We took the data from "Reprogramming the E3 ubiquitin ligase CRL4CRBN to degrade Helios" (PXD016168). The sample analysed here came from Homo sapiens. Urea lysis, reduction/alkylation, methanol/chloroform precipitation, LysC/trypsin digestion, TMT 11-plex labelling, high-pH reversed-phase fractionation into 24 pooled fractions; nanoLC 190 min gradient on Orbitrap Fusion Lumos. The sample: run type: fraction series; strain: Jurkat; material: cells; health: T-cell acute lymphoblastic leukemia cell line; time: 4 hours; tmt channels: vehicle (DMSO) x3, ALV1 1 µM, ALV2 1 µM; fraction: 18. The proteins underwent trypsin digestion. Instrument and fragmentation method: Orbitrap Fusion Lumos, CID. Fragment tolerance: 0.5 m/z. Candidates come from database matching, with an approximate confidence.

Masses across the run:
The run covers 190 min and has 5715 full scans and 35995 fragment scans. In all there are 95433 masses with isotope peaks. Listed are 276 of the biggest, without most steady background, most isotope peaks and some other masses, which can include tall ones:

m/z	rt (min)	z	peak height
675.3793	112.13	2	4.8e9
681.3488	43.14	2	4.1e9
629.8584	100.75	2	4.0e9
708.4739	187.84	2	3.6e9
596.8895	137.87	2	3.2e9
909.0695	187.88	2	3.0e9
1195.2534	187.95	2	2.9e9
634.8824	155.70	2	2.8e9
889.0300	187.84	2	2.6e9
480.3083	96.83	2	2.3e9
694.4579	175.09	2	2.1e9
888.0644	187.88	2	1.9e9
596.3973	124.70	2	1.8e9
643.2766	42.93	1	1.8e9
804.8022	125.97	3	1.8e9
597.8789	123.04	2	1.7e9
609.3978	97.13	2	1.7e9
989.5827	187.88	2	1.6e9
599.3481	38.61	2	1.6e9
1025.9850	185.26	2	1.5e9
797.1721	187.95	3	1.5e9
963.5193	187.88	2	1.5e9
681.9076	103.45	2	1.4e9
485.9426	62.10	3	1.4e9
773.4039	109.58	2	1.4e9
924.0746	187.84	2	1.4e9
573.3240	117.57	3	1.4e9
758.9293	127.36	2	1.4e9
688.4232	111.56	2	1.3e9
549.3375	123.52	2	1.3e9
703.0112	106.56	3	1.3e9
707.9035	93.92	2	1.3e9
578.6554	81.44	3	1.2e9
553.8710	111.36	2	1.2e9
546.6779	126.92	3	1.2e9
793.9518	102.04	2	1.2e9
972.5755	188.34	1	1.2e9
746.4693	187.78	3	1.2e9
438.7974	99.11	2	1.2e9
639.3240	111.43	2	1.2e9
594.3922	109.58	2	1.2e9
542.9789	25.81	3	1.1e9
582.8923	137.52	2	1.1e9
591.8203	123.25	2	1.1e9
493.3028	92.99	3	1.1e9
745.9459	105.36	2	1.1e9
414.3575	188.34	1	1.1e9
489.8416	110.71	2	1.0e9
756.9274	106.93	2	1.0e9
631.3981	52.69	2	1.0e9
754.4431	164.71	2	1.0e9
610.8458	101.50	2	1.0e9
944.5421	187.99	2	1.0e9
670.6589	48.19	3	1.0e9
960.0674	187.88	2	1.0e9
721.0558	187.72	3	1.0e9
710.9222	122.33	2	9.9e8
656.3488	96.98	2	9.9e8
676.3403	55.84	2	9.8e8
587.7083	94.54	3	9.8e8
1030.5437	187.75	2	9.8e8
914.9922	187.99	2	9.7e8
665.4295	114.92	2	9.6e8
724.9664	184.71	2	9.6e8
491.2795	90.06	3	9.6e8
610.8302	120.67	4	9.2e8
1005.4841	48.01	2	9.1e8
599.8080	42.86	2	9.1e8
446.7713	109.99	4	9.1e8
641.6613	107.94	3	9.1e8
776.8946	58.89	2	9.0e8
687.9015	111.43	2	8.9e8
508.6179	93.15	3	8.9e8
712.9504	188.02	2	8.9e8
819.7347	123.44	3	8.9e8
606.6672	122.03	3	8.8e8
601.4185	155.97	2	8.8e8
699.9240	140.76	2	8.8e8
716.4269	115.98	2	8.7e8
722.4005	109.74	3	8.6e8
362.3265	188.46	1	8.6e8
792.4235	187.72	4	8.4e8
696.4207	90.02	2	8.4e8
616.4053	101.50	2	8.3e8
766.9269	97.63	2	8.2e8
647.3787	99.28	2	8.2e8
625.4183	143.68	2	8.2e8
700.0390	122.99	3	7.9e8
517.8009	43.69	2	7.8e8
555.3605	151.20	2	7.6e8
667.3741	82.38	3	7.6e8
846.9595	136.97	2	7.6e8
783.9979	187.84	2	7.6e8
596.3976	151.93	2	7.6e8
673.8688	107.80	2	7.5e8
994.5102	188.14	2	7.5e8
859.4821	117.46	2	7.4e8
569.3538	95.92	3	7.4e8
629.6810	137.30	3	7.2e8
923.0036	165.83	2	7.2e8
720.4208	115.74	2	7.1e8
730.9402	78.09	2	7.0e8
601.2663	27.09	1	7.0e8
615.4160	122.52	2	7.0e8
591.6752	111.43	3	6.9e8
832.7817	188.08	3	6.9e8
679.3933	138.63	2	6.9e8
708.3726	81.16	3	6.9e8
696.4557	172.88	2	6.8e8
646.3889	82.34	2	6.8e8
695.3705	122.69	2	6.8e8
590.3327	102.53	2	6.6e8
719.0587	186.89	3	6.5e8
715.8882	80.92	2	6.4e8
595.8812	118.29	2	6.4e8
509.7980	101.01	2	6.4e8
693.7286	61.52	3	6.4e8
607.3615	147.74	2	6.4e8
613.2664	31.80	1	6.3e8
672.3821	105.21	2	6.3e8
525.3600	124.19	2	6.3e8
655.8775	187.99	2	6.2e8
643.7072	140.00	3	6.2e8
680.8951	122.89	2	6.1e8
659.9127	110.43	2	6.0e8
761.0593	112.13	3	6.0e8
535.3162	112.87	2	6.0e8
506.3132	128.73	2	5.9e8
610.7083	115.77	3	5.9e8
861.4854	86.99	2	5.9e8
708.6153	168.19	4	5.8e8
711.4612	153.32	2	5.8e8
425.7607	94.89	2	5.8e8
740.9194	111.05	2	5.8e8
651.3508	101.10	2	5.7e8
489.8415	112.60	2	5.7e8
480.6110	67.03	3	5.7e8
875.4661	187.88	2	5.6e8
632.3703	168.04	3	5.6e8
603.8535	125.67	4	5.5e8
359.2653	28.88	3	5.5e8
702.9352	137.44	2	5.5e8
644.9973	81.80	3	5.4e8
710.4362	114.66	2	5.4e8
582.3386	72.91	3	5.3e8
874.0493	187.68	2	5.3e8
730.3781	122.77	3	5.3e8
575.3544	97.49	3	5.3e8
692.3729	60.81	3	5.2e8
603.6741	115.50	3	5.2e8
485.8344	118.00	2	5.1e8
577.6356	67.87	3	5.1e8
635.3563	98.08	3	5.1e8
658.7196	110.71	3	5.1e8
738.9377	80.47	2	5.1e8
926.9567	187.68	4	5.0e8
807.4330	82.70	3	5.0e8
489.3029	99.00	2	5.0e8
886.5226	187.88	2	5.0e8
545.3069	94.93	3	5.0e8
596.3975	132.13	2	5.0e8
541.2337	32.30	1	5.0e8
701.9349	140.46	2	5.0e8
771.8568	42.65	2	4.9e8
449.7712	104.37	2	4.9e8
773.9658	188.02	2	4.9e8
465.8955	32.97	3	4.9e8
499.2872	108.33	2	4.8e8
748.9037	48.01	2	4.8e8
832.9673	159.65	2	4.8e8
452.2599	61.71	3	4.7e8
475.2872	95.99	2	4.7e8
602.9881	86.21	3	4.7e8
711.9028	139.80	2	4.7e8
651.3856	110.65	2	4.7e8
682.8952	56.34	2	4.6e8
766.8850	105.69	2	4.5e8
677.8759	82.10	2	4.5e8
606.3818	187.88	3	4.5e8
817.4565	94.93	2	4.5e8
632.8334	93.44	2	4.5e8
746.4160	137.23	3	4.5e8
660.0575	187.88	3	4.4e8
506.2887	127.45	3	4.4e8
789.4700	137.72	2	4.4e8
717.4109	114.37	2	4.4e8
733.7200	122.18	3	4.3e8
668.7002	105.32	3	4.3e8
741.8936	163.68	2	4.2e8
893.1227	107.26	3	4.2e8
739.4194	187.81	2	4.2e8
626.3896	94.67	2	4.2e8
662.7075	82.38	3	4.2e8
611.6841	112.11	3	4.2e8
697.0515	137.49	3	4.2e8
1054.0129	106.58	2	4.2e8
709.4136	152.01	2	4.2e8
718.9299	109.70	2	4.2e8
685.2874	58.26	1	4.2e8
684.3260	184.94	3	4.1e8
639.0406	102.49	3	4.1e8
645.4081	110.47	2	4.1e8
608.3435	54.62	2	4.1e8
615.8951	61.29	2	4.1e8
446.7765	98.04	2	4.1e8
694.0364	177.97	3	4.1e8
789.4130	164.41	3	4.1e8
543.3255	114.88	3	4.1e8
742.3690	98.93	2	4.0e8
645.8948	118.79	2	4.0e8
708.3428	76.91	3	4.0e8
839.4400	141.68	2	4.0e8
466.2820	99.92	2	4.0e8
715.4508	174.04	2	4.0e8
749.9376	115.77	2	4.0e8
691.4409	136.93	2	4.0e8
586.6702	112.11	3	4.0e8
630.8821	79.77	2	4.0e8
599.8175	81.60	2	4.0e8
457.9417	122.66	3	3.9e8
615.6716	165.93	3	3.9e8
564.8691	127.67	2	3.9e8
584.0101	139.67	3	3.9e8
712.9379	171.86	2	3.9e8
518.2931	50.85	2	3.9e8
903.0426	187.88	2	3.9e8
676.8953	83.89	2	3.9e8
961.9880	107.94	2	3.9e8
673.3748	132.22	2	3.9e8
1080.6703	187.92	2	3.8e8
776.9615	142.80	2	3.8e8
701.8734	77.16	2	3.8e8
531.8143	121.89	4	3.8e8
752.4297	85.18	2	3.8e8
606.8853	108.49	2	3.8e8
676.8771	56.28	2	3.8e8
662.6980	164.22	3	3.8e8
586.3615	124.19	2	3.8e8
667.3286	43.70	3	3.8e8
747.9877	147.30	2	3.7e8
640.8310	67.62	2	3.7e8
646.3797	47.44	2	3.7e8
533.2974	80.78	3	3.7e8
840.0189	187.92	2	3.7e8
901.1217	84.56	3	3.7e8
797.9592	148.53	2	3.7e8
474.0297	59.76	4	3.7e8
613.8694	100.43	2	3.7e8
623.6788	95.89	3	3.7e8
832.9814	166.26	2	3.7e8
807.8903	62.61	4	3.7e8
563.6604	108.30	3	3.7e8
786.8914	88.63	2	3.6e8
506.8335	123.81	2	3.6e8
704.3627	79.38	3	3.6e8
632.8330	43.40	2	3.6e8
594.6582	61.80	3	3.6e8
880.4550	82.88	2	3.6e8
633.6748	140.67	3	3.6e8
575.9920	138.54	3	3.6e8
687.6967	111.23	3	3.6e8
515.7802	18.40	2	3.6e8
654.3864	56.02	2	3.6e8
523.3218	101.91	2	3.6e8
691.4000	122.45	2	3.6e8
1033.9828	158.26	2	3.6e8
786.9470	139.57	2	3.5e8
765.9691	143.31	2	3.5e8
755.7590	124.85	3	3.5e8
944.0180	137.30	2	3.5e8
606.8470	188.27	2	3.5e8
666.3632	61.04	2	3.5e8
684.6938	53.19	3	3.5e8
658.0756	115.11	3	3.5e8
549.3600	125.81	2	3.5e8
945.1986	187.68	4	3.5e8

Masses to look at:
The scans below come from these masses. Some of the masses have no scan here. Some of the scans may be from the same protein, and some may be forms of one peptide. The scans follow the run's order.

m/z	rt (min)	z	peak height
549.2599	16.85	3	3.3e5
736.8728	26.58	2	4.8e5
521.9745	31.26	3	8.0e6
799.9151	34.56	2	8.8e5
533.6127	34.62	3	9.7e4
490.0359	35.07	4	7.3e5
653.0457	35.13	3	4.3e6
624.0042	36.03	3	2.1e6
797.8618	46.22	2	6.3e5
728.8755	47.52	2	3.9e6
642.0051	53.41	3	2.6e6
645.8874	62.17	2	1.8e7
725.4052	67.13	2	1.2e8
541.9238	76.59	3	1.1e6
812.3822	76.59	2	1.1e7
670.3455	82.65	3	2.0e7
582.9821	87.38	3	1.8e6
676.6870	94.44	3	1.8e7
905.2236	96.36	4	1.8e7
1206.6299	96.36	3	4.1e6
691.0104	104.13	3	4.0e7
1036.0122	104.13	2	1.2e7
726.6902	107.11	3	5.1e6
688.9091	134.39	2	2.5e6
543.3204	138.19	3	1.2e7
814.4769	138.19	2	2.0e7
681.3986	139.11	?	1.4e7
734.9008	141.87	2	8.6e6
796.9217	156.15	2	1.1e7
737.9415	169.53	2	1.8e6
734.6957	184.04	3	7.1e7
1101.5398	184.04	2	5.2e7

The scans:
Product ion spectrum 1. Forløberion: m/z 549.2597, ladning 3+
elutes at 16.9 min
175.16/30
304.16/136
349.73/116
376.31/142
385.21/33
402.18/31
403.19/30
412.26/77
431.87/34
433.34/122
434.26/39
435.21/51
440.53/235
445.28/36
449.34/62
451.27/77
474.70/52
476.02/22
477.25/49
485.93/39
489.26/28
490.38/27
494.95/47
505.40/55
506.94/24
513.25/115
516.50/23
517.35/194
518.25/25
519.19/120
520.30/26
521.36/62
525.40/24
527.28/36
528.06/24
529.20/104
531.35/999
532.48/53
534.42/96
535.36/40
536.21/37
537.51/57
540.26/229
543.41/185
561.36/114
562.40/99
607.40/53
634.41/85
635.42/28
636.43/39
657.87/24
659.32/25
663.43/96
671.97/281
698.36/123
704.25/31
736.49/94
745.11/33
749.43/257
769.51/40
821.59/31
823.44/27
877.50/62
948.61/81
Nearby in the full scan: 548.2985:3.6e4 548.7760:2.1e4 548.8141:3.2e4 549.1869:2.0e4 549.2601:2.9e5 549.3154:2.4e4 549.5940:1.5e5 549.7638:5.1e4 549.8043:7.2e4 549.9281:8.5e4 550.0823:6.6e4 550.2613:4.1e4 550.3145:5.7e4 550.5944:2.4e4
Ions assigned: 175.16: y1, 304.16: y2, 433.34: y3, 561.36: y4, 698.36: y5, 349.73: y5^2, 769.51: y6, 449.34: y7^2, 506.94: y8^2, 521.36: b2, 634.41: b3, 749.43: b4, 877.50: b5, 948.61: b6, 607.40: b8^2, 671.97: b9^2, 736.49: b10^2, 440.53: y7-H2O^2, 534.42: b7-H2O^2, 376.31: y6-H2O^2 or y9^3, 434.26: y3 isotope, 635.42: b3 isotope
Call: [+229.1629]-C[+57.0215]MIDQAHQEER
Est. probability: 0.99

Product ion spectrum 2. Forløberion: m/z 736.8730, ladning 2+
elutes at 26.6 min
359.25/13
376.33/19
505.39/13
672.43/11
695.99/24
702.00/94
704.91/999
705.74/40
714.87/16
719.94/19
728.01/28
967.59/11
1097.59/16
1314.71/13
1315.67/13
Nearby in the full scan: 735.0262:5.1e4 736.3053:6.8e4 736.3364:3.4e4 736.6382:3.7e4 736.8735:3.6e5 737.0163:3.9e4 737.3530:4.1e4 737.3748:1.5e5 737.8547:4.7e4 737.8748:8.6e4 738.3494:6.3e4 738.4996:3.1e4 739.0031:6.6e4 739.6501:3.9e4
Ions assigned: 376.33: y1, 505.39: y2, 728.01: parent-H2O^2
Call: [+229.1629]-EMTETM[+15.9949]EK[+229.1629]
Est. probability: 0.55
Competing matches: [+229.1629]-EM[+15.9949]TETMEK[+229.1629] (0.35)
Localization is not certain.

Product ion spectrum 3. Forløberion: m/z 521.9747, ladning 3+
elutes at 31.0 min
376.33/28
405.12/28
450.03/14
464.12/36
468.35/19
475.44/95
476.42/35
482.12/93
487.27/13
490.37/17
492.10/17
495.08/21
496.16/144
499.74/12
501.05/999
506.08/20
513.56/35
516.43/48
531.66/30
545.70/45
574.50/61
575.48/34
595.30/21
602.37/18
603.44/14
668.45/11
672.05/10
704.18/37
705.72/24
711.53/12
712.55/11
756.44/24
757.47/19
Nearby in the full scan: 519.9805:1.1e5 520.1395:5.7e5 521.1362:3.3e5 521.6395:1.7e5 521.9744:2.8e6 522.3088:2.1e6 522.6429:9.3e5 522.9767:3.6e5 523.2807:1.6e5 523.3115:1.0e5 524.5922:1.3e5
Ions assigned: 376.33: y1, 475.44: y2, 574.50: y3, 482.12: y7^2, 756.44: b5, 496.16: b7^2, 476.42: y2 isotope
Call: [+229.1629]-PM[+15.9949]QPGPHVVK[+229.1629]
Est. probability: 0.99

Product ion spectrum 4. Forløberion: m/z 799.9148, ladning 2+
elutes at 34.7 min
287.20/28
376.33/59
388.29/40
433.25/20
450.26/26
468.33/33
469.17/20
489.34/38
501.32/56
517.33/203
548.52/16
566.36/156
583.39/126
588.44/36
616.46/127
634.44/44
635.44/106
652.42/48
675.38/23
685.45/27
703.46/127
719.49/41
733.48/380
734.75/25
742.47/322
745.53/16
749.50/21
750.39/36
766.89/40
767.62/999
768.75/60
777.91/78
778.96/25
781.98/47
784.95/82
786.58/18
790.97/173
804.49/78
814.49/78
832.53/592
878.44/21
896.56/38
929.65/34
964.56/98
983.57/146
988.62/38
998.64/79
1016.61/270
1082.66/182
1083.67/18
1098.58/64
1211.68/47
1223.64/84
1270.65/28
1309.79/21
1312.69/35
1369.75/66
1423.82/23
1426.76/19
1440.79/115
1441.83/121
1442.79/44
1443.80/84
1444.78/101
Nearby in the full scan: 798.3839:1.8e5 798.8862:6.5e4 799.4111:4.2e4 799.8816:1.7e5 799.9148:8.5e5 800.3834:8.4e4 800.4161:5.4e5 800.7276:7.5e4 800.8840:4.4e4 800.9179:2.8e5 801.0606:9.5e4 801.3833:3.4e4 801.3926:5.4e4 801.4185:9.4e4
Ions assigned: 583.39: y5, 767.62: y7, 896.56: y8, 983.57: y9, 1082.66: y10, 1211.68: y11, 1312.69: y12, 287.20: b1, 388.29: b2, 517.33: b3, 616.46: b4, 703.46: b5, 832.53: b6, 929.65: b7, 1016.61: b8, 1309.79: b11, 733.48: b12^2, 468.33: y4-H2O, 566.36: y5-NH3, 652.42: y6-H2O, 749.50: y7-H2O, 750.39: y7-NH3, 878.44: y8-H2O, 685.45: b5-H2O, 814.49: b6-H2O, 998.64: b8-H2O, 489.34: a3, 588.44: a4, 675.38: a5, 804.49: a6, 988.62: a8, 790.97: parent-H2O^2, 768.75: y7 isotope, 1083.67: y10 isotope
Call: [+229.1629]-GTEVSEPSPPVRD
Est. probability: 0.99

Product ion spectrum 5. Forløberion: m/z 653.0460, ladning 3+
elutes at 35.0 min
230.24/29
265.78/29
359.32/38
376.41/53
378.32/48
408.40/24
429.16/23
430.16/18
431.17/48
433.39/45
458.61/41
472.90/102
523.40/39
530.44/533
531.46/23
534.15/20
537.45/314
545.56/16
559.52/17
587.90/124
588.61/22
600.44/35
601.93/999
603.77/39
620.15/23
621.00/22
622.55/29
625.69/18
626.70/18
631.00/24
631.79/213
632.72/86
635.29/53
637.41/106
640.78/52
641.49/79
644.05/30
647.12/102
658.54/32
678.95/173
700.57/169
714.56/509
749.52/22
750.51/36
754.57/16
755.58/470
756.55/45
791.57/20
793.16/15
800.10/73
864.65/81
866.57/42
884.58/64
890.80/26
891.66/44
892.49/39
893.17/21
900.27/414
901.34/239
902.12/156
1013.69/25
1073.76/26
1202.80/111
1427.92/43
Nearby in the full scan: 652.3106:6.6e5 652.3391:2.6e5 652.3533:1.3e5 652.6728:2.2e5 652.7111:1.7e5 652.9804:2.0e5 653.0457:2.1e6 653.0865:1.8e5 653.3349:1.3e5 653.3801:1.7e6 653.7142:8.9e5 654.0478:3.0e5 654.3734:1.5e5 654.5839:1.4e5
Ions assigned: 376.41: y1, 433.39: y2, 530.44: y3, 265.78: y3^2, 658.54: y5, 755.58: y6, 378.32: y6^2, 884.58: y7, 1013.69: y8, 750.51: y10^2, 800.10: y11^2, 408.40: b3^2, 472.90: b4^2, 1073.76: b5, 537.45: b5^2, 1202.80: b6, 601.93: b6^2, 678.95: b8^2, 1427.92: b9, 714.56: b9^2, 866.57: y7-H2O, 647.12: parent-H2O^3, 531.46: y3 isotope, 756.55: y6 isotope
Call: [+229.1629]-EVK[+229.1629]EEEPGAPGK[+229.1629]
Est. probability: 0.99

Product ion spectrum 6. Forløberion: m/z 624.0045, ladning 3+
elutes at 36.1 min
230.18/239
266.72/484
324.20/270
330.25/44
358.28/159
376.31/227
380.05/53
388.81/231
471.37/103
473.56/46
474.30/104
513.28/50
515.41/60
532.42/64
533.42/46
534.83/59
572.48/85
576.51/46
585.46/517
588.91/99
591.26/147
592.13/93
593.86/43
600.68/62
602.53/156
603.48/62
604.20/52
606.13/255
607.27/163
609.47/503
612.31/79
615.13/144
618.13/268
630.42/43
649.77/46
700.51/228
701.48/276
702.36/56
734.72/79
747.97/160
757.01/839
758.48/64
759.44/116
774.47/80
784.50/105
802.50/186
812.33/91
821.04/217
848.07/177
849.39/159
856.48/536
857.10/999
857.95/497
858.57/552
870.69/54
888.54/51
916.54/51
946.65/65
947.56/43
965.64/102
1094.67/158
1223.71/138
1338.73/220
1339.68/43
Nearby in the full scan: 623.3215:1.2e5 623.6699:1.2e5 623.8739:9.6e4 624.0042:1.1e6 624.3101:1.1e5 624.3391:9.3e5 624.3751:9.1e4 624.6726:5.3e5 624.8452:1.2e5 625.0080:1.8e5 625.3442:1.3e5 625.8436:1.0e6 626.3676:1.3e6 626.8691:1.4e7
Ions assigned: 376.31: y1, 532.42: y2, 266.72: y2^2, 324.20: y3^2, 388.81: y4^2, 534.83: y6^2, 585.46: y7^2, 649.77: y8^2, 700.51: y9^2, 757.01: y10^2, 358.28: b1, 471.37: b2, 572.48: b3, 701.48: b4, 802.50: b5, 965.64: b6, 1094.67: b7, 1223.71: b8, 612.31: b8^2, 1338.73: b9, 515.41: y2-NH3, 630.42: y3-NH3, 758.48: y4-H2O, 759.44: y4-NH3, 888.54: y5-NH3, 576.51: y7-H2O^2, 784.50: b5-H2O, 474.30: b6-H2O^2, 330.25: a1, 747.97: b10^2 or y10-H2O^2, 618.13: parent-H2O^3, 702.36: b4 isotope, 1339.68: b9 isotope
Call: [+229.1629]-QLTETYEEDRK[+229.1629]
Est. probability: 0.99

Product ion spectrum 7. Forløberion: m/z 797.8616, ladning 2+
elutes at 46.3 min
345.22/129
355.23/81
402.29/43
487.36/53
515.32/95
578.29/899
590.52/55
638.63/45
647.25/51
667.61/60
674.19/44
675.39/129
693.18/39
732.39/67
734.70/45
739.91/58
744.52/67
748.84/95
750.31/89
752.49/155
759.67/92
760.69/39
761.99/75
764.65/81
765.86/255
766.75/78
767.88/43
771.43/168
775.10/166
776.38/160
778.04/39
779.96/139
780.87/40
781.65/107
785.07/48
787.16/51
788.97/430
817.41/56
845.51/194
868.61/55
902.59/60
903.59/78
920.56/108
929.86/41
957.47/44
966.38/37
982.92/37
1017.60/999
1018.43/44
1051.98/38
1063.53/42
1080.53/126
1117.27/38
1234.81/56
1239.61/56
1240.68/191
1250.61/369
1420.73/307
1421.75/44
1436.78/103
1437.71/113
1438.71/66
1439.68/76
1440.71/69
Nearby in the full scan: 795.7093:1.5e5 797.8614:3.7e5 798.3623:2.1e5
Ions assigned: 578.29: y5, 750.31: y7, 920.56: y9, 1080.53: y10, 1250.61: y12, 345.22: b1, 402.29: b2, 515.32: b3, 675.39: b4, 845.51: b6, 902.59: b7, 1017.60: b8, 1420.73: b12, 1063.53: y10-NH3, 487.36: a3, 788.97: parent-H2O^2, 1018.43: b8 isotope, 1421.75: b12 isotope
Call: [+229.1629]-DGLC[+57.0215]GLGN[+0.9840]GC[+57.0215]ADR
Est. probability: 0.99

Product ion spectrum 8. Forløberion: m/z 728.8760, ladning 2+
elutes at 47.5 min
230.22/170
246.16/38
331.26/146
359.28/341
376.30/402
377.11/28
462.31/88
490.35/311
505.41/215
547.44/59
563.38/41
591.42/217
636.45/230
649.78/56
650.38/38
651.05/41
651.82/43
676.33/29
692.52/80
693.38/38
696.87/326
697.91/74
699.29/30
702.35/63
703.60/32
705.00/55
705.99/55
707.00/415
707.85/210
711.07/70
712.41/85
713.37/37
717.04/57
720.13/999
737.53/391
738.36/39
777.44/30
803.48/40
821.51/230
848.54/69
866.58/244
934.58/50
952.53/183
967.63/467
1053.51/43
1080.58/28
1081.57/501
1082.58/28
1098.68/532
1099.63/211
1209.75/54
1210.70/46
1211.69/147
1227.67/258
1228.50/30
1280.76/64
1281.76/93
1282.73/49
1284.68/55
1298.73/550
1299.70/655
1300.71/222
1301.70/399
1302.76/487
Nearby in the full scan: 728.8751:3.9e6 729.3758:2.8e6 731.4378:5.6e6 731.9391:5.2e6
Ions assigned: 376.30: y1, 505.41: y2, 636.45: y3, 737.53: y4, 866.58: y5, 967.63: y6, 1098.68: y7, 359.28: b1, 490.35: b2, 591.42: b3, 821.51: b5, 952.53: b6, 1081.57: b7, 848.54: y5-H2O, 1080.58: y7-H2O, 702.35: b4-H2O, 803.48: b5-H2O, 934.58: b6-H2O, 331.26: a1, 462.31: a2, 563.38: a3, 692.52: a4, 1053.51: a7, 720.13: parent-H2O^2, 377.11: y1 isotope, 738.36: y4 isotope, 1082.58: b7 isotope, 1099.63: y7 isotope
Call: [+229.1629]-EMTETMEK[+229.1629]
Est. probability: 0.99

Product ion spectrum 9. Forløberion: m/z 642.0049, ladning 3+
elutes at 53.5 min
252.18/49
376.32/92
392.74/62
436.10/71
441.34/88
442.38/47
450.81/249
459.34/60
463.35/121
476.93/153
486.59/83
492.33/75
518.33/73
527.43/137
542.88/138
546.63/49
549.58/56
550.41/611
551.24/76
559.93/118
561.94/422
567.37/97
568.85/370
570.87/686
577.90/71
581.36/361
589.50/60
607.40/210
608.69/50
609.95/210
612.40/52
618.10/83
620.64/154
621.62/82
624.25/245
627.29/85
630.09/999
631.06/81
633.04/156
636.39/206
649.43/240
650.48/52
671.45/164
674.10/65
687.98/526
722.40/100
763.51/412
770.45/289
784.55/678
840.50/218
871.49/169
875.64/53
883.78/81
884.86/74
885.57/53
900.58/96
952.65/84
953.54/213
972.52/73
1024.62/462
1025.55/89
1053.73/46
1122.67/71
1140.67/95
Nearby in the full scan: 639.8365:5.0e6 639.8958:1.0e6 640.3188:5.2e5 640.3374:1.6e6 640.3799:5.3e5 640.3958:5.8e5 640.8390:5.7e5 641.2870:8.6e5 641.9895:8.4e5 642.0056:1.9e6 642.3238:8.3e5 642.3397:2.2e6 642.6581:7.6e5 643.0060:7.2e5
Ions assigned: 376.32: y1, 463.35: y2, 550.41: y3, 649.43: y4, 763.51: y5, 900.58: y6, 450.81: y6^2, 486.59: y7^2, 542.88: y8^2, 607.40: y9^2, 840.50: b5, 953.54: b6, 1024.62: b7, 581.36: b8^2, 687.98: b10^2, 612.40: a3, 636.39: parent-H2O^3, 551.24: y3 isotope, 650.48: y4 isotope, 1025.55: b7 isotope
Call: [+229.1629]-SYC[+57.0215]AEIAHNVSSK[+229.1629]
Est. probability: 0.99

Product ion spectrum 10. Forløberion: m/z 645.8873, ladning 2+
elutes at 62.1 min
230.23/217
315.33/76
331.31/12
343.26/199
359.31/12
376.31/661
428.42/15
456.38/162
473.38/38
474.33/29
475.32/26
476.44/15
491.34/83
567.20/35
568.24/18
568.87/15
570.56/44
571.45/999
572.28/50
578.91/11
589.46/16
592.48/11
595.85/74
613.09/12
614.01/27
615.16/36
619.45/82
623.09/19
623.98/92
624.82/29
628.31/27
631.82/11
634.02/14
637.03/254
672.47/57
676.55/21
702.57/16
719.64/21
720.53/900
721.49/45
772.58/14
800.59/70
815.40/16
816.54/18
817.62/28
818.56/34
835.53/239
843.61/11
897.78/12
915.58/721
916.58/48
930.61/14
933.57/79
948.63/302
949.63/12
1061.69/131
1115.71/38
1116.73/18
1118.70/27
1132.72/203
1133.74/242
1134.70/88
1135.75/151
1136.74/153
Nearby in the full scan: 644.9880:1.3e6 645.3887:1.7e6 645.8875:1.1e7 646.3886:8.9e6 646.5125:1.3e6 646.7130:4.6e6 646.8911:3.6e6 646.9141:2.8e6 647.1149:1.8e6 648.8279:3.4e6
Ions assigned: 376.31: y1, 491.34: y2, 619.45: y3, 720.53: y4, 835.53: y5, 948.63: y6, 343.26: b1, 456.38: b2, 571.45: b3, 672.47: b4, 800.59: b5, 915.58: b6, 473.38: y2-H2O, 817.62: y5-H2O, 818.56: y5-NH3, 315.33: a1, 637.03: parent-H2O^2, 572.28: b3 isotope, 721.49: y4 isotope, 916.58: b6 isotope, 949.63: y6 isotope
Call: [+229.1629]-LLDTQDK[+229.1629]
Est. probability: 0.99

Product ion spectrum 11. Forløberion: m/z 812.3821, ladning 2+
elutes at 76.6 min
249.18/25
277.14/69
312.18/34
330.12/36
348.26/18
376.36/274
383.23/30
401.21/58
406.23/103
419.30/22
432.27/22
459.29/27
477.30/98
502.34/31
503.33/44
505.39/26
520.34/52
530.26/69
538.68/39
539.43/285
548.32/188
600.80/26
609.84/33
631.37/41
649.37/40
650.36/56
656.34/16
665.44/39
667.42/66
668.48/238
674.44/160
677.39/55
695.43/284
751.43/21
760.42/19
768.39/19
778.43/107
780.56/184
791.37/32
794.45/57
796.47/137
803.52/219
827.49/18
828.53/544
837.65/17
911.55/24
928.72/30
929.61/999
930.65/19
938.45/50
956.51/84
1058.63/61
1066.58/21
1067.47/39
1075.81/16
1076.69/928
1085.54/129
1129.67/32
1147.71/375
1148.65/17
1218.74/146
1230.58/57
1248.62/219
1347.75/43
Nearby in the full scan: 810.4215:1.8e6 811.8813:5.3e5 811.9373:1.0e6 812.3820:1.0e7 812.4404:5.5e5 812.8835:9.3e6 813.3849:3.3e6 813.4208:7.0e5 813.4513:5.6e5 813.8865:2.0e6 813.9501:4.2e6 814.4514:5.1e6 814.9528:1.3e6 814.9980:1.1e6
Ions assigned: 376.36: y1, 539.43: y2, 668.48: y3, 828.53: y4, 929.61: y5, 1076.69: y6, 1147.71: y7, 1218.74: y8, 609.84: y8^2, 1347.75: y9, 674.44: y9^2, 277.14: b2, 406.23: b3, 477.30: b4, 548.32: b5, 695.43: b6, 796.47: b7, 956.51: b8, 1085.54: b9, 1248.62: b10, 911.55: y5-H2O, 1058.63: y6-H2O, 1129.67: y7-H2O, 665.44: y9-H2O^2, 459.29: b4-H2O, 530.26: b5-H2O, 677.39: b6-H2O, 778.43: b7-H2O, 938.45: b8-H2O, 1067.47: b9-H2O, 1230.58: b10-H2O, 249.18: a2, 520.34: a5, 667.42: a6, 803.52: parent-H2O^2, 930.65: y5 isotope, 1148.65: y7 isotope
Call: FEEAAFTC[+57.0215]EYK[+229.1629]
Est. probability: 0.99

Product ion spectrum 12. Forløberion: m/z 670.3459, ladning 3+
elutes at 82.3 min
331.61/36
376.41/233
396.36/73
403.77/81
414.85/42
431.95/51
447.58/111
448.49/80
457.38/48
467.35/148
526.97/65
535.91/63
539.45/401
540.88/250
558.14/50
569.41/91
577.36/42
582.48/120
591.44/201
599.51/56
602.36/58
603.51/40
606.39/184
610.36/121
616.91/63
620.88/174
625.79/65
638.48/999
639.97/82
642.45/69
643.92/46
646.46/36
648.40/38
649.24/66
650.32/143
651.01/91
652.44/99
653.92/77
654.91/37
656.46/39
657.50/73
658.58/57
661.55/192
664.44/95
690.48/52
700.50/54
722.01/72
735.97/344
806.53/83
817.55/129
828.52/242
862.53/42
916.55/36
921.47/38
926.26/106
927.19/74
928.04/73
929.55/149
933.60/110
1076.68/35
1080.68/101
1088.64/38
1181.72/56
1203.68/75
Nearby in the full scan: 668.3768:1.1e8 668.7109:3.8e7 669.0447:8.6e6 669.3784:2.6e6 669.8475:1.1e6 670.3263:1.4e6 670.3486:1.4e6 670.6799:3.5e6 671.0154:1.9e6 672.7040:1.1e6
Relative to scan 11, this peptide measures about 385.27 Da heavier. Recurring here: scan 11's y1, y2, y4, y5 and y6. Shifted by that mass: that scan's b4 to 862.53 (b5 here), b5 to 933.60 (b6 here), b6 to 1080.68 (b7 here), b7 to 1181.72 (b8 here).
Ions assigned: 376.41: y1, 539.45: y2, 828.52: y4, 414.85: y4^2, 929.55: y5, 1076.68: y6, 396.36: b4^2, 862.53: b5, 431.95: b5^2, 933.60: b6, 467.35: b6^2, 1080.68: b7, 540.88: b7^2, 1181.72: b8, 591.44: b8^2, 735.97: b10^2, 817.55: b11^2, 916.55: b6-NH3, 582.48: b8-H2O^2, 664.44: parent-H2O^3
Call: [+229.1629]-RFEEAAFTC[+57.0215]EYK[+229.1629]
Est. probability: 0.99

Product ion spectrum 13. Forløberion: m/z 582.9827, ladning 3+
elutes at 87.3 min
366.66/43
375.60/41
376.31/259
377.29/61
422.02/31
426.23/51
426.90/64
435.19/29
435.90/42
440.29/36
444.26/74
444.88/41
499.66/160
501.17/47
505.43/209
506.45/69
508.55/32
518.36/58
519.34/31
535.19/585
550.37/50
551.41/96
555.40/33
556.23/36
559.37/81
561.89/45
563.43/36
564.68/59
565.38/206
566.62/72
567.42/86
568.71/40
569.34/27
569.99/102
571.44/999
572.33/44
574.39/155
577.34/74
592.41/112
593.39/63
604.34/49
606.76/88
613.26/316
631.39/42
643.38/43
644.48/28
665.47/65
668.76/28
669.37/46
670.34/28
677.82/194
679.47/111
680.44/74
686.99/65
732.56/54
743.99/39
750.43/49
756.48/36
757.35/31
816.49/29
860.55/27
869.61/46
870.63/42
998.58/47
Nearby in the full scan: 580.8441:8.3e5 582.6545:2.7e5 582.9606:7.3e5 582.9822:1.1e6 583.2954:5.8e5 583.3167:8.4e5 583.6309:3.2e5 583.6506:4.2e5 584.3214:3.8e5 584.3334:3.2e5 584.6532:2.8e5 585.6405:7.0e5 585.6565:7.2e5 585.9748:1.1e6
Ions assigned: 376.31: y1, 505.43: y2, 592.41: y3, 679.47: y4, 750.43: y5, 669.37: b3, 756.48: b4, 869.61: b5, 499.66: b6^2, 535.19: b7^2, 574.39: y3-H2O, 377.29: y1 isotope
Call: [+229.1629]-EFYSLQASSEK[+229.1629]
Est. probability: 0.99

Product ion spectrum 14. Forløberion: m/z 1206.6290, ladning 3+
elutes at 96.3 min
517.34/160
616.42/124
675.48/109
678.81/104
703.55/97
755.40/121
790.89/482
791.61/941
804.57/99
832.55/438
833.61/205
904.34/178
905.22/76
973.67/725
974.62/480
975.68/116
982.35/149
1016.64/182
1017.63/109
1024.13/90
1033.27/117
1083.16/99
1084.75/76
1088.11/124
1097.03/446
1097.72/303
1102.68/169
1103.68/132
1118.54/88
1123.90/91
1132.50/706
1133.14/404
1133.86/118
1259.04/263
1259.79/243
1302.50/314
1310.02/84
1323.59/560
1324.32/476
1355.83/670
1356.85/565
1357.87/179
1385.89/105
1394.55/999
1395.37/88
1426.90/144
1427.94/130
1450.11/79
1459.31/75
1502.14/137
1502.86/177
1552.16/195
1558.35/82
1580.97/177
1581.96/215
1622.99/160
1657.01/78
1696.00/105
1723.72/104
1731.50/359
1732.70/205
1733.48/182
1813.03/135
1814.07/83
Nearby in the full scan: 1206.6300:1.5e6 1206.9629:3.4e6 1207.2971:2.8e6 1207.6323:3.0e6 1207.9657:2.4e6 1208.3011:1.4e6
Against scan 4, the neutral mass is about 2019.05 Da heavier. The peaks in common include scan 4's b3, b4, b5, b6 and b8.
Ions assigned: 675.48: y4, 973.67: y7, 1102.68: y8, 1355.83: y11, 1426.90: y12, 1502.14: y27^2, 517.34: b3, 616.42: b4, 703.55: b5, 832.55: b6, 1016.64: b8, 1580.97: b13, 790.89: b13^2, 904.34: b15^2, 982.35: b17^2, 1097.03: b19^2, 1132.50: b20^2, 1259.04: b23^2, 1323.59: b24^2, 1084.75: y8-H2O, 1450.11: y26-NH3^2, 804.57: a6, 833.61: b6 isotope, 974.62: y7 isotope, 1017.63: b8 isotope, 1103.68: y8 isotope, 1356.85: y11 isotope, 1427.94: y12 isotope, 1581.96: b13 isotope
Call: [+229.1629]-GTEVSEPSPPVRDPEGVTQAPGVEPSNGLEK[+229.1629]
Est. probability: 0.99

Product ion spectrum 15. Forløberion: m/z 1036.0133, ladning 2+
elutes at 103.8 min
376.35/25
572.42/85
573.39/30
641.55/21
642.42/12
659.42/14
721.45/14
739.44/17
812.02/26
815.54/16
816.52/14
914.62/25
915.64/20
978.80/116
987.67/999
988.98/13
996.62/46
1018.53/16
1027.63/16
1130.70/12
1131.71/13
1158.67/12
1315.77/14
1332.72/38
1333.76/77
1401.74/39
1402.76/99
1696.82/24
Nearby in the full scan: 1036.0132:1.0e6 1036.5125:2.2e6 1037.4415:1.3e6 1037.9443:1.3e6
Ions assigned: 376.35: y1, 572.42: y3, 739.44: y4, 659.42: b3, 815.54: b5, 914.62: b6, 1130.70: b8, 1332.72: b10, 641.55: y4-H3PO4, 721.45: y4-H2O, 1158.67: y9-H3PO4, 1401.74: b11-H3PO4, 573.39: y3 isotope
Call: [+229.1629]-EWNGVVSESDS[+79.9663]PVK[+229.1629]
Est. probability: 0.90

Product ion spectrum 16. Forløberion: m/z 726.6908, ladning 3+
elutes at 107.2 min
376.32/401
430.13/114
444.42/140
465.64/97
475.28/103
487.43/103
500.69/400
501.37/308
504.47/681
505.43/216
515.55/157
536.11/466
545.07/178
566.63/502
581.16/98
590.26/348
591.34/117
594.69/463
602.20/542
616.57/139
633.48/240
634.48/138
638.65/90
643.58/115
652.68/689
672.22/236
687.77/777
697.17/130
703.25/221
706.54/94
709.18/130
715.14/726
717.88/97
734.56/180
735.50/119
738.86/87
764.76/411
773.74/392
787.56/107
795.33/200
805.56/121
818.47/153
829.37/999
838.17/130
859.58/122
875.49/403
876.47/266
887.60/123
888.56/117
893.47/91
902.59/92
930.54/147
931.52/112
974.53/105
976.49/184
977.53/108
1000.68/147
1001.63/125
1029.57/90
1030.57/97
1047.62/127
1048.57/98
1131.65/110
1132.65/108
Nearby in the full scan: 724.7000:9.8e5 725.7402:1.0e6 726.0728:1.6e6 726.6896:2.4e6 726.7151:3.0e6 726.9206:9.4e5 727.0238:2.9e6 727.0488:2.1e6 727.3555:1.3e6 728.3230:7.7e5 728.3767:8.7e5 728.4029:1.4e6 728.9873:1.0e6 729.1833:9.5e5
Ions assigned: none
Call: none found

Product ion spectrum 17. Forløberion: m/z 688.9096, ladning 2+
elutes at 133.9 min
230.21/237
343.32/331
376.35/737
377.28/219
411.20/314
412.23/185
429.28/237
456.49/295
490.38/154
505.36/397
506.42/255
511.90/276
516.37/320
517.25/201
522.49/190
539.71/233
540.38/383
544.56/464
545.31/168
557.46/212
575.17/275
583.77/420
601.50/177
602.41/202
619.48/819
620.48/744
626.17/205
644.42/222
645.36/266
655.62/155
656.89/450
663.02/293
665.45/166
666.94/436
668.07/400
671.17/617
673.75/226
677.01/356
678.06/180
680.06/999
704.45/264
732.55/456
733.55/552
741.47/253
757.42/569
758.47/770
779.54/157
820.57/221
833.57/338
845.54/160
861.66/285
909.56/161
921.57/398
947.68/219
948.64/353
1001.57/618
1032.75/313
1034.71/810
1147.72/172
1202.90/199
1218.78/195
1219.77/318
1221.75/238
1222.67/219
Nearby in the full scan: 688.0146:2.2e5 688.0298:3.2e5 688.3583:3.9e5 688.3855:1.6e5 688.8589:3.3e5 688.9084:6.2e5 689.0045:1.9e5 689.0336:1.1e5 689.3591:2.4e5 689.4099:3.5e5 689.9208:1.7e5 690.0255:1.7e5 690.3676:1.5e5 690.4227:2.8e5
Ions assigned: 544.56: y5, 820.57: y7, 921.57: y8, 1034.71: y9, 343.32: b1, 456.49: b2, 557.46: b3, 704.45: b4, 833.57: b5, 1032.75: b7, 1202.90: b9, 680.06: parent-H2O^2
Call: [+229.1629]-ILTFEQAVAR
Est. probability: 0.99

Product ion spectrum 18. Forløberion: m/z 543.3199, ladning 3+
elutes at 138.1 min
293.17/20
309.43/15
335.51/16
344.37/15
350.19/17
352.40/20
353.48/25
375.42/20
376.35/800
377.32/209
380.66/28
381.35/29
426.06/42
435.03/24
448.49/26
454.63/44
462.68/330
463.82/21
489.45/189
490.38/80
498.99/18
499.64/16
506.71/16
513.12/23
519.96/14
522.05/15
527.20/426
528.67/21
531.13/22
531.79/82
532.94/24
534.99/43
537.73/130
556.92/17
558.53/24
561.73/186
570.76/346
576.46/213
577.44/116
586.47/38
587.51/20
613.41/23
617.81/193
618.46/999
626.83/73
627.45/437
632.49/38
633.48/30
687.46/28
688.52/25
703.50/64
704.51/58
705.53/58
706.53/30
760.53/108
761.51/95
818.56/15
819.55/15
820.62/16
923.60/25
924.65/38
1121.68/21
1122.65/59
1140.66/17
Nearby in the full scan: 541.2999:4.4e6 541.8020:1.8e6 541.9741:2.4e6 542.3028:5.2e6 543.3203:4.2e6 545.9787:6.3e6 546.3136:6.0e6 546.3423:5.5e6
Ions assigned: 376.35: y1, 489.45: y2, 576.46: y3, 435.03: y5^2, 632.49: b4, 703.50: b5, 760.53: b6, 923.60: b7, 462.68: b7^2, 527.20: b8^2, 570.76: b9^2, 558.53: y3-H2O, 687.46: y4-H2O, 1121.68: b9-H2O, 617.81: b10-H2O^2, 561.73: b9-H2O^2 or b9-NH3^2, 537.73: parent-H2O^3, 377.32: y1 isotope, 490.38: y2 isotope
Call: [+229.1629]-GVFVAGYESLK[+229.1629]
Est. probability: 0.99

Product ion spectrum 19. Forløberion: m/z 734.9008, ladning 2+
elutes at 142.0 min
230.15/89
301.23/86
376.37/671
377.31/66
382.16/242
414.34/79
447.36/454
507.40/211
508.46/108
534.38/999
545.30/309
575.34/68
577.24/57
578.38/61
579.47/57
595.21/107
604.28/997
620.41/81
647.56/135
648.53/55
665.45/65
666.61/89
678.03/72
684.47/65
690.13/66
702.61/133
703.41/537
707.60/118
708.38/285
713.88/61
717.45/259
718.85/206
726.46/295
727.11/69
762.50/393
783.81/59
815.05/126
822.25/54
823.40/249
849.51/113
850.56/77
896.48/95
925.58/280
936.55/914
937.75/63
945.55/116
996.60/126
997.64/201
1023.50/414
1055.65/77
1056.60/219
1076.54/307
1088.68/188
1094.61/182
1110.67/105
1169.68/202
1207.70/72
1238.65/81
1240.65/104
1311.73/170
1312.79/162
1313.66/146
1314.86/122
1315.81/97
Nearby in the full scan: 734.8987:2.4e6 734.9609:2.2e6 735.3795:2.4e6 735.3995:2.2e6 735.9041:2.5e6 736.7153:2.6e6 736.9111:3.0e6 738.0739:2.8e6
Ions assigned: 620.41: y5, 1055.65: y8, 301.23: b1, 414.34: b2, 702.61: b4, 849.51: b5, 996.60: b6, 684.47: b4-H2O, 850.56: b5 isotope
Call: [+229.1629]-AIC[+57.0215]QFFLQGR
Est. probability: 0.90

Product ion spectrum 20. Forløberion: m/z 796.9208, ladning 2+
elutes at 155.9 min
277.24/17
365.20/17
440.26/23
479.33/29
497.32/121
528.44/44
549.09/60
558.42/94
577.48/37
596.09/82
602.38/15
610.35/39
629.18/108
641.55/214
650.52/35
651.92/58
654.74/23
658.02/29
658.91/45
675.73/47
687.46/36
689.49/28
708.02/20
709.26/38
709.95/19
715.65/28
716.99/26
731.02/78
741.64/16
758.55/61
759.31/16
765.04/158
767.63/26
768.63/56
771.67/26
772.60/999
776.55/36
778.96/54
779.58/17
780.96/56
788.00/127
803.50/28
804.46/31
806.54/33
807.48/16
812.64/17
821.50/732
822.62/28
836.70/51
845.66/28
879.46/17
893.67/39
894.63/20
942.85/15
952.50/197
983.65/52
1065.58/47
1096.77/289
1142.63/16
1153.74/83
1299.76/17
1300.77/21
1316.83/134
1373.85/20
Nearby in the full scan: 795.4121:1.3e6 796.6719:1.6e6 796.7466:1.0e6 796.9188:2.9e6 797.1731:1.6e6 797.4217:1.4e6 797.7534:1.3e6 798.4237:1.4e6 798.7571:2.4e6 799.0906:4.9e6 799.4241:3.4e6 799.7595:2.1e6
Ions assigned: 277.24: y3, 440.26: y4, 497.32: y5, 610.35: y6, 821.50: y8, 952.50: y9, 1065.58: y10, 528.44: b3, 641.55: b4, 772.60: b5, 983.65: b7, 1096.77: b8, 1153.74: b9, 1316.83: b10, 1373.85: b11, 479.33: y5-H2O, 803.50: y8-H2O, 804.46: y8-NH3, 1299.76: b10-NH3, 788.00: parent-H2O^2, 822.62: y8 isotope
Call: [+229.1629]-GQILMPNIGYGSN
Est. probability: 0.99

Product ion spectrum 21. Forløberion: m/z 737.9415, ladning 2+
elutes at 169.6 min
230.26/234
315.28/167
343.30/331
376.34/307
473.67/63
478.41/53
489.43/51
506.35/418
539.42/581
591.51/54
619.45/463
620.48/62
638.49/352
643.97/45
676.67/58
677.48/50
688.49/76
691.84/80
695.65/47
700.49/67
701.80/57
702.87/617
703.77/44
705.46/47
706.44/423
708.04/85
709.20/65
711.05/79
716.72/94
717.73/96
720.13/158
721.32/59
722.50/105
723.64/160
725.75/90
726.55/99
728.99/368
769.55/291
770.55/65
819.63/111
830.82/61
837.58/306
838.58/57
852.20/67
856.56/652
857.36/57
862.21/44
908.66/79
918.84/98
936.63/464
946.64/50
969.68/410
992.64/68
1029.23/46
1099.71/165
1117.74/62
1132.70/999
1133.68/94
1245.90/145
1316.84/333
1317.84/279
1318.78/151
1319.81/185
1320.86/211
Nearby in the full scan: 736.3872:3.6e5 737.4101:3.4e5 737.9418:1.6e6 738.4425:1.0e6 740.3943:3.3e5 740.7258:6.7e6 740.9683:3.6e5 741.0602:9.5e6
Ions assigned: 376.34: y1, 539.42: y2, 638.49: y3, 769.55: y4, 856.56: y5, 969.68: y6, 1132.70: y7, 343.30: b1, 506.35: b2, 619.45: b3, 706.44: b4, 837.58: b5, 936.63: b6, 1099.71: b7, 688.49: b4-H2O, 819.63: b5-H2O, 315.28: a1, 478.41: a2, 591.51: a3, 908.66: a6, 728.99: parent-H2O^2, 770.55: y4 isotope, 1133.68: y7 isotope
Call: [+229.1629]-IYLSMVYK[+229.1629]
Est. probability: 0.99

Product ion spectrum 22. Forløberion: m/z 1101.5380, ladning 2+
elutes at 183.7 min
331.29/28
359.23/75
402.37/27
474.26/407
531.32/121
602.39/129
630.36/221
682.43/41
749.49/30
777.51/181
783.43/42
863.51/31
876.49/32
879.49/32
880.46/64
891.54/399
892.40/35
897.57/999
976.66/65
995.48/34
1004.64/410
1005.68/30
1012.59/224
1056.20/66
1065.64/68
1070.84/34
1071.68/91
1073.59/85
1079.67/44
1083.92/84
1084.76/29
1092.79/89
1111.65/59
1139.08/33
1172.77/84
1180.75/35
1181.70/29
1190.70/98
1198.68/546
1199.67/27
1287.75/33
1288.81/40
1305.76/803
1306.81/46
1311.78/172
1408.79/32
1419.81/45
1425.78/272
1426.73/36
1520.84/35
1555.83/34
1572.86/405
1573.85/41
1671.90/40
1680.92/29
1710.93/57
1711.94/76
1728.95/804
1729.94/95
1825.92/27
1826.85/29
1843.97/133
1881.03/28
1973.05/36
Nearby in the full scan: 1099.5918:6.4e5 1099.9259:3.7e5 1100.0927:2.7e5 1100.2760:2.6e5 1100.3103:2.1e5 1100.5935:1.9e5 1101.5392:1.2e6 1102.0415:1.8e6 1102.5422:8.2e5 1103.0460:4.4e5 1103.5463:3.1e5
Ions assigned: 682.43: y5, 783.43: y6, 897.57: y7, 1012.59: y8, 1111.65: y9, 1198.68: y10, 1311.78: y11, 1425.78: y12, 1572.86: y13, 1671.90: y14, 1728.95: y15, 1843.97: y16, 359.23: b1, 474.26: b2, 531.32: b3, 630.36: b4, 777.51: b5, 891.54: b6, 1004.64: b7, 1190.70: b9, 1305.76: b10, 1419.81: b11, 1520.84: b12, 1680.92: b13, 1881.03: b15, 879.49: y7-H2O, 880.46: y7-NH3, 995.48: y8-NH3, 1180.75: y10-H2O, 1408.79: y12-NH3, 1555.83: y13-NH3, 1710.93: y15-H2O, 1711.94: y15-NH3, 1825.92: y16-H2O, 1073.59: b8-H2O, 1172.77: b9-H2O, 1287.75: b10-H2O, 1288.81: b10-NH3, 331.29: a1, 602.39: a4, 749.49: a5, 863.51: a6, 976.66: a7, 1092.79: parent-H2O^2, 892.40: b6 isotope, 1005.68: b7 isotope, 1199.67: y10 isotope, 1306.81: b10 isotope, 1426.73: y12 isotope, 1573.85: y13 isotope, 1729.94: y15 isotope
Call: [+229.1629]-EDGVFNISVDNTC[+57.0215]SLFR
Est. probability: 0.99

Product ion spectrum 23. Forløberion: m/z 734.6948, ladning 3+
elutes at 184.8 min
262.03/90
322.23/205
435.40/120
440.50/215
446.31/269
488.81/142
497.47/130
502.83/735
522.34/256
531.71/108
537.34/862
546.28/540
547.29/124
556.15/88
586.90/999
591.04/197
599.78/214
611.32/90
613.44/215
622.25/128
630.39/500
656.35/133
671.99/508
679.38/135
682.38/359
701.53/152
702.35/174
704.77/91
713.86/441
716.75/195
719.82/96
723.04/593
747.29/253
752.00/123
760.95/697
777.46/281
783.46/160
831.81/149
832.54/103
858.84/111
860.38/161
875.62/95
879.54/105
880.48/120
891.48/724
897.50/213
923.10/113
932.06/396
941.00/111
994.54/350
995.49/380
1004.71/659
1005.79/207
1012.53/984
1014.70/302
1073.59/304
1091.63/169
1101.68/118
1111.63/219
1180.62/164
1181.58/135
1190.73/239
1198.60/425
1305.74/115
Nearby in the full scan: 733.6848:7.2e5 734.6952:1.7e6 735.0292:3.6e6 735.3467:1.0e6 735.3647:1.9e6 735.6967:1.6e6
Same neutral mass as scan 22, at another charge. Shared peaks include scan 22's b9, b10, y5, y6, y7, y8, y9 and y10.
Ions assigned: 322.23: y2, 435.40: y3, 522.34: y4, 682.38: y5, 783.46: y6, 897.50: y7, 1012.53: y8, 1111.63: y9, 1198.60: y10, 599.78: y10^2, 656.35: y11^2, 630.39: b4, 777.46: b5, 891.48: b6, 1004.71: b7, 1091.63: b8, 546.28: b8^2, 1190.73: b9, 1305.74: b10, 760.95: b12^2, 941.00: b15^2, 1014.70: b16^2, 880.48: y7-NH3, 1180.62: y10-H2O, 1073.59: b8-H2O, 537.34: b8-H2O^2, 586.90: b9-H2O^2, 701.53: b11-H2O^2, 752.00: b12-H2O^2, 875.62: b14-H2O^2, 932.06: b15-H2O^2, 446.31: a2, 1005.79: b7 isotope, 1181.58: y10-H2O isotope
Call: [+229.1629]-EDGVFNISVDNTC[+57.0215]SLFR
Est. probability: 0.99

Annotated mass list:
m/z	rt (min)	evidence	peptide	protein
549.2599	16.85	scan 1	[+229.1629]-C[+57.0215]MIDQAHQEER	EIF3K
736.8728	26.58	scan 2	[+229.1629]-EMTETM[+15.9949]EK[+229.1629] (site uncertain)	MYO5A
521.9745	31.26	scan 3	[+229.1629]-PM[+15.9949]QPGPHVVK[+229.1629]	FLNB
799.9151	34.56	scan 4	[+229.1629]-GTEVSEPSPPVRD	CTDP1
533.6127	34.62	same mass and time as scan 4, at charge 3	[+229.1629]-GTEVSEPSPPVRD	CTDP1
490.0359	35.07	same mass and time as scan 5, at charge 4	[+229.1629]-EVK[+229.1629]EEEPGAPGK[+229.1629]	LIG1
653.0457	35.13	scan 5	[+229.1629]-EVK[+229.1629]EEEPGAPGK[+229.1629]	LIG1
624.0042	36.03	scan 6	[+229.1629]-QLTETYEEDRK[+229.1629]	PIBF1
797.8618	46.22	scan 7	[+229.1629]-DGLC[+57.0215]GLGN[+0.9840]GC[+57.0215]ADR	CTDP1
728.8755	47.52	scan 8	[+229.1629]-EMTETMEK[+229.1629]	MYO5A
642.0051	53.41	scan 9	[+229.1629]-SYC[+57.0215]AEIAHNVSSK[+229.1629]	RPL32
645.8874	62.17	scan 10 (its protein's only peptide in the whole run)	[+229.1629]-LLDTQDK[+229.1629]	ABRAXAS1 (rests on one peptide)
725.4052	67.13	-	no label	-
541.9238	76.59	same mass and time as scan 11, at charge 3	FEEAAFTC[+57.0215]EYK[+229.1629]	LIG1
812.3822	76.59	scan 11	FEEAAFTC[+57.0215]EYK[+229.1629]	LIG1
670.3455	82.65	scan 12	[+229.1629]-RFEEAAFTC[+57.0215]EYK[+229.1629]	LIG1
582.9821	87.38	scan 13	[+229.1629]-EFYSLQASSEK[+229.1629]	PIBF1
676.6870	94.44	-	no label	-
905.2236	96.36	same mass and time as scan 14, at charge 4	[+229.1629]-GTEVSEPSPPVRDPEGVTQAPGVEPSNGLEK[+229.1629]	CTDP1
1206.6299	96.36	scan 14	[+229.1629]-GTEVSEPSPPVRDPEGVTQAPGVEPSNGLEK[+229.1629]	CTDP1
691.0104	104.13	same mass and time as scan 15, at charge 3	[+229.1629]-EWNGVVSESDS[+79.9663]PVK[+229.1629]	LIG1
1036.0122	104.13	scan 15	[+229.1629]-EWNGVVSESDS[+79.9663]PVK[+229.1629]	LIG1
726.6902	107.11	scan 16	no label	-
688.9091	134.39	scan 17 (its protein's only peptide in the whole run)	[+229.1629]-ILTFEQAVAR	TAF1D (rests on one peptide)
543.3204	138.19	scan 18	[+229.1629]-GVFVAGYESLK[+229.1629]	WDR73
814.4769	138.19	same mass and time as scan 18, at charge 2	[+229.1629]-GVFVAGYESLK[+229.1629]	WDR73
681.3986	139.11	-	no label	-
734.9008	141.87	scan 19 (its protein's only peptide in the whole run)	[+229.1629]-AIC[+57.0215]QFFLQGR	NUP42 (rests on one peptide)
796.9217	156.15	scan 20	[+229.1629]-GQILMPNIGYGSN	RPL32
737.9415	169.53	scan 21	[+229.1629]-IYLSMVYK[+229.1629]	ENGASE
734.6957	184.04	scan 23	[+229.1629]-EDGVFNISVDNTC[+57.0215]SLFR	GMPS
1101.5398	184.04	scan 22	[+229.1629]-EDGVFNISVDNTC[+57.0215]SLFR	GMPS

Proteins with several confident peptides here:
- Scans 4, 7 and 14: 3 peptides of RNA polymerase II subunit A C-terminal domain phosphatase (CTDP1, Q9Y5B0). These scans cover residues 349-379 and 539-551 of its 961 residues.
- Scans 5, 11, 12 and 15: 4 peptides of DNA ligase 1 (LIG1, P18858). These scans cover residues 41-54, 242-253 and 557-568 of its 919 residues.
- Scans 6 and 13: 2 peptides of Progesterone-induced-blocking factor 1 (PIBF1, Q8WXW3). These scans cover residues 221-231 and 501-511 of its 757 residues.
- Scans 9 and 20: 2 peptides of Large ribosomal subunit protein eL32 (RPL32, P62910). These scans cover residues 51-63 and 94-106 of its 135 residues.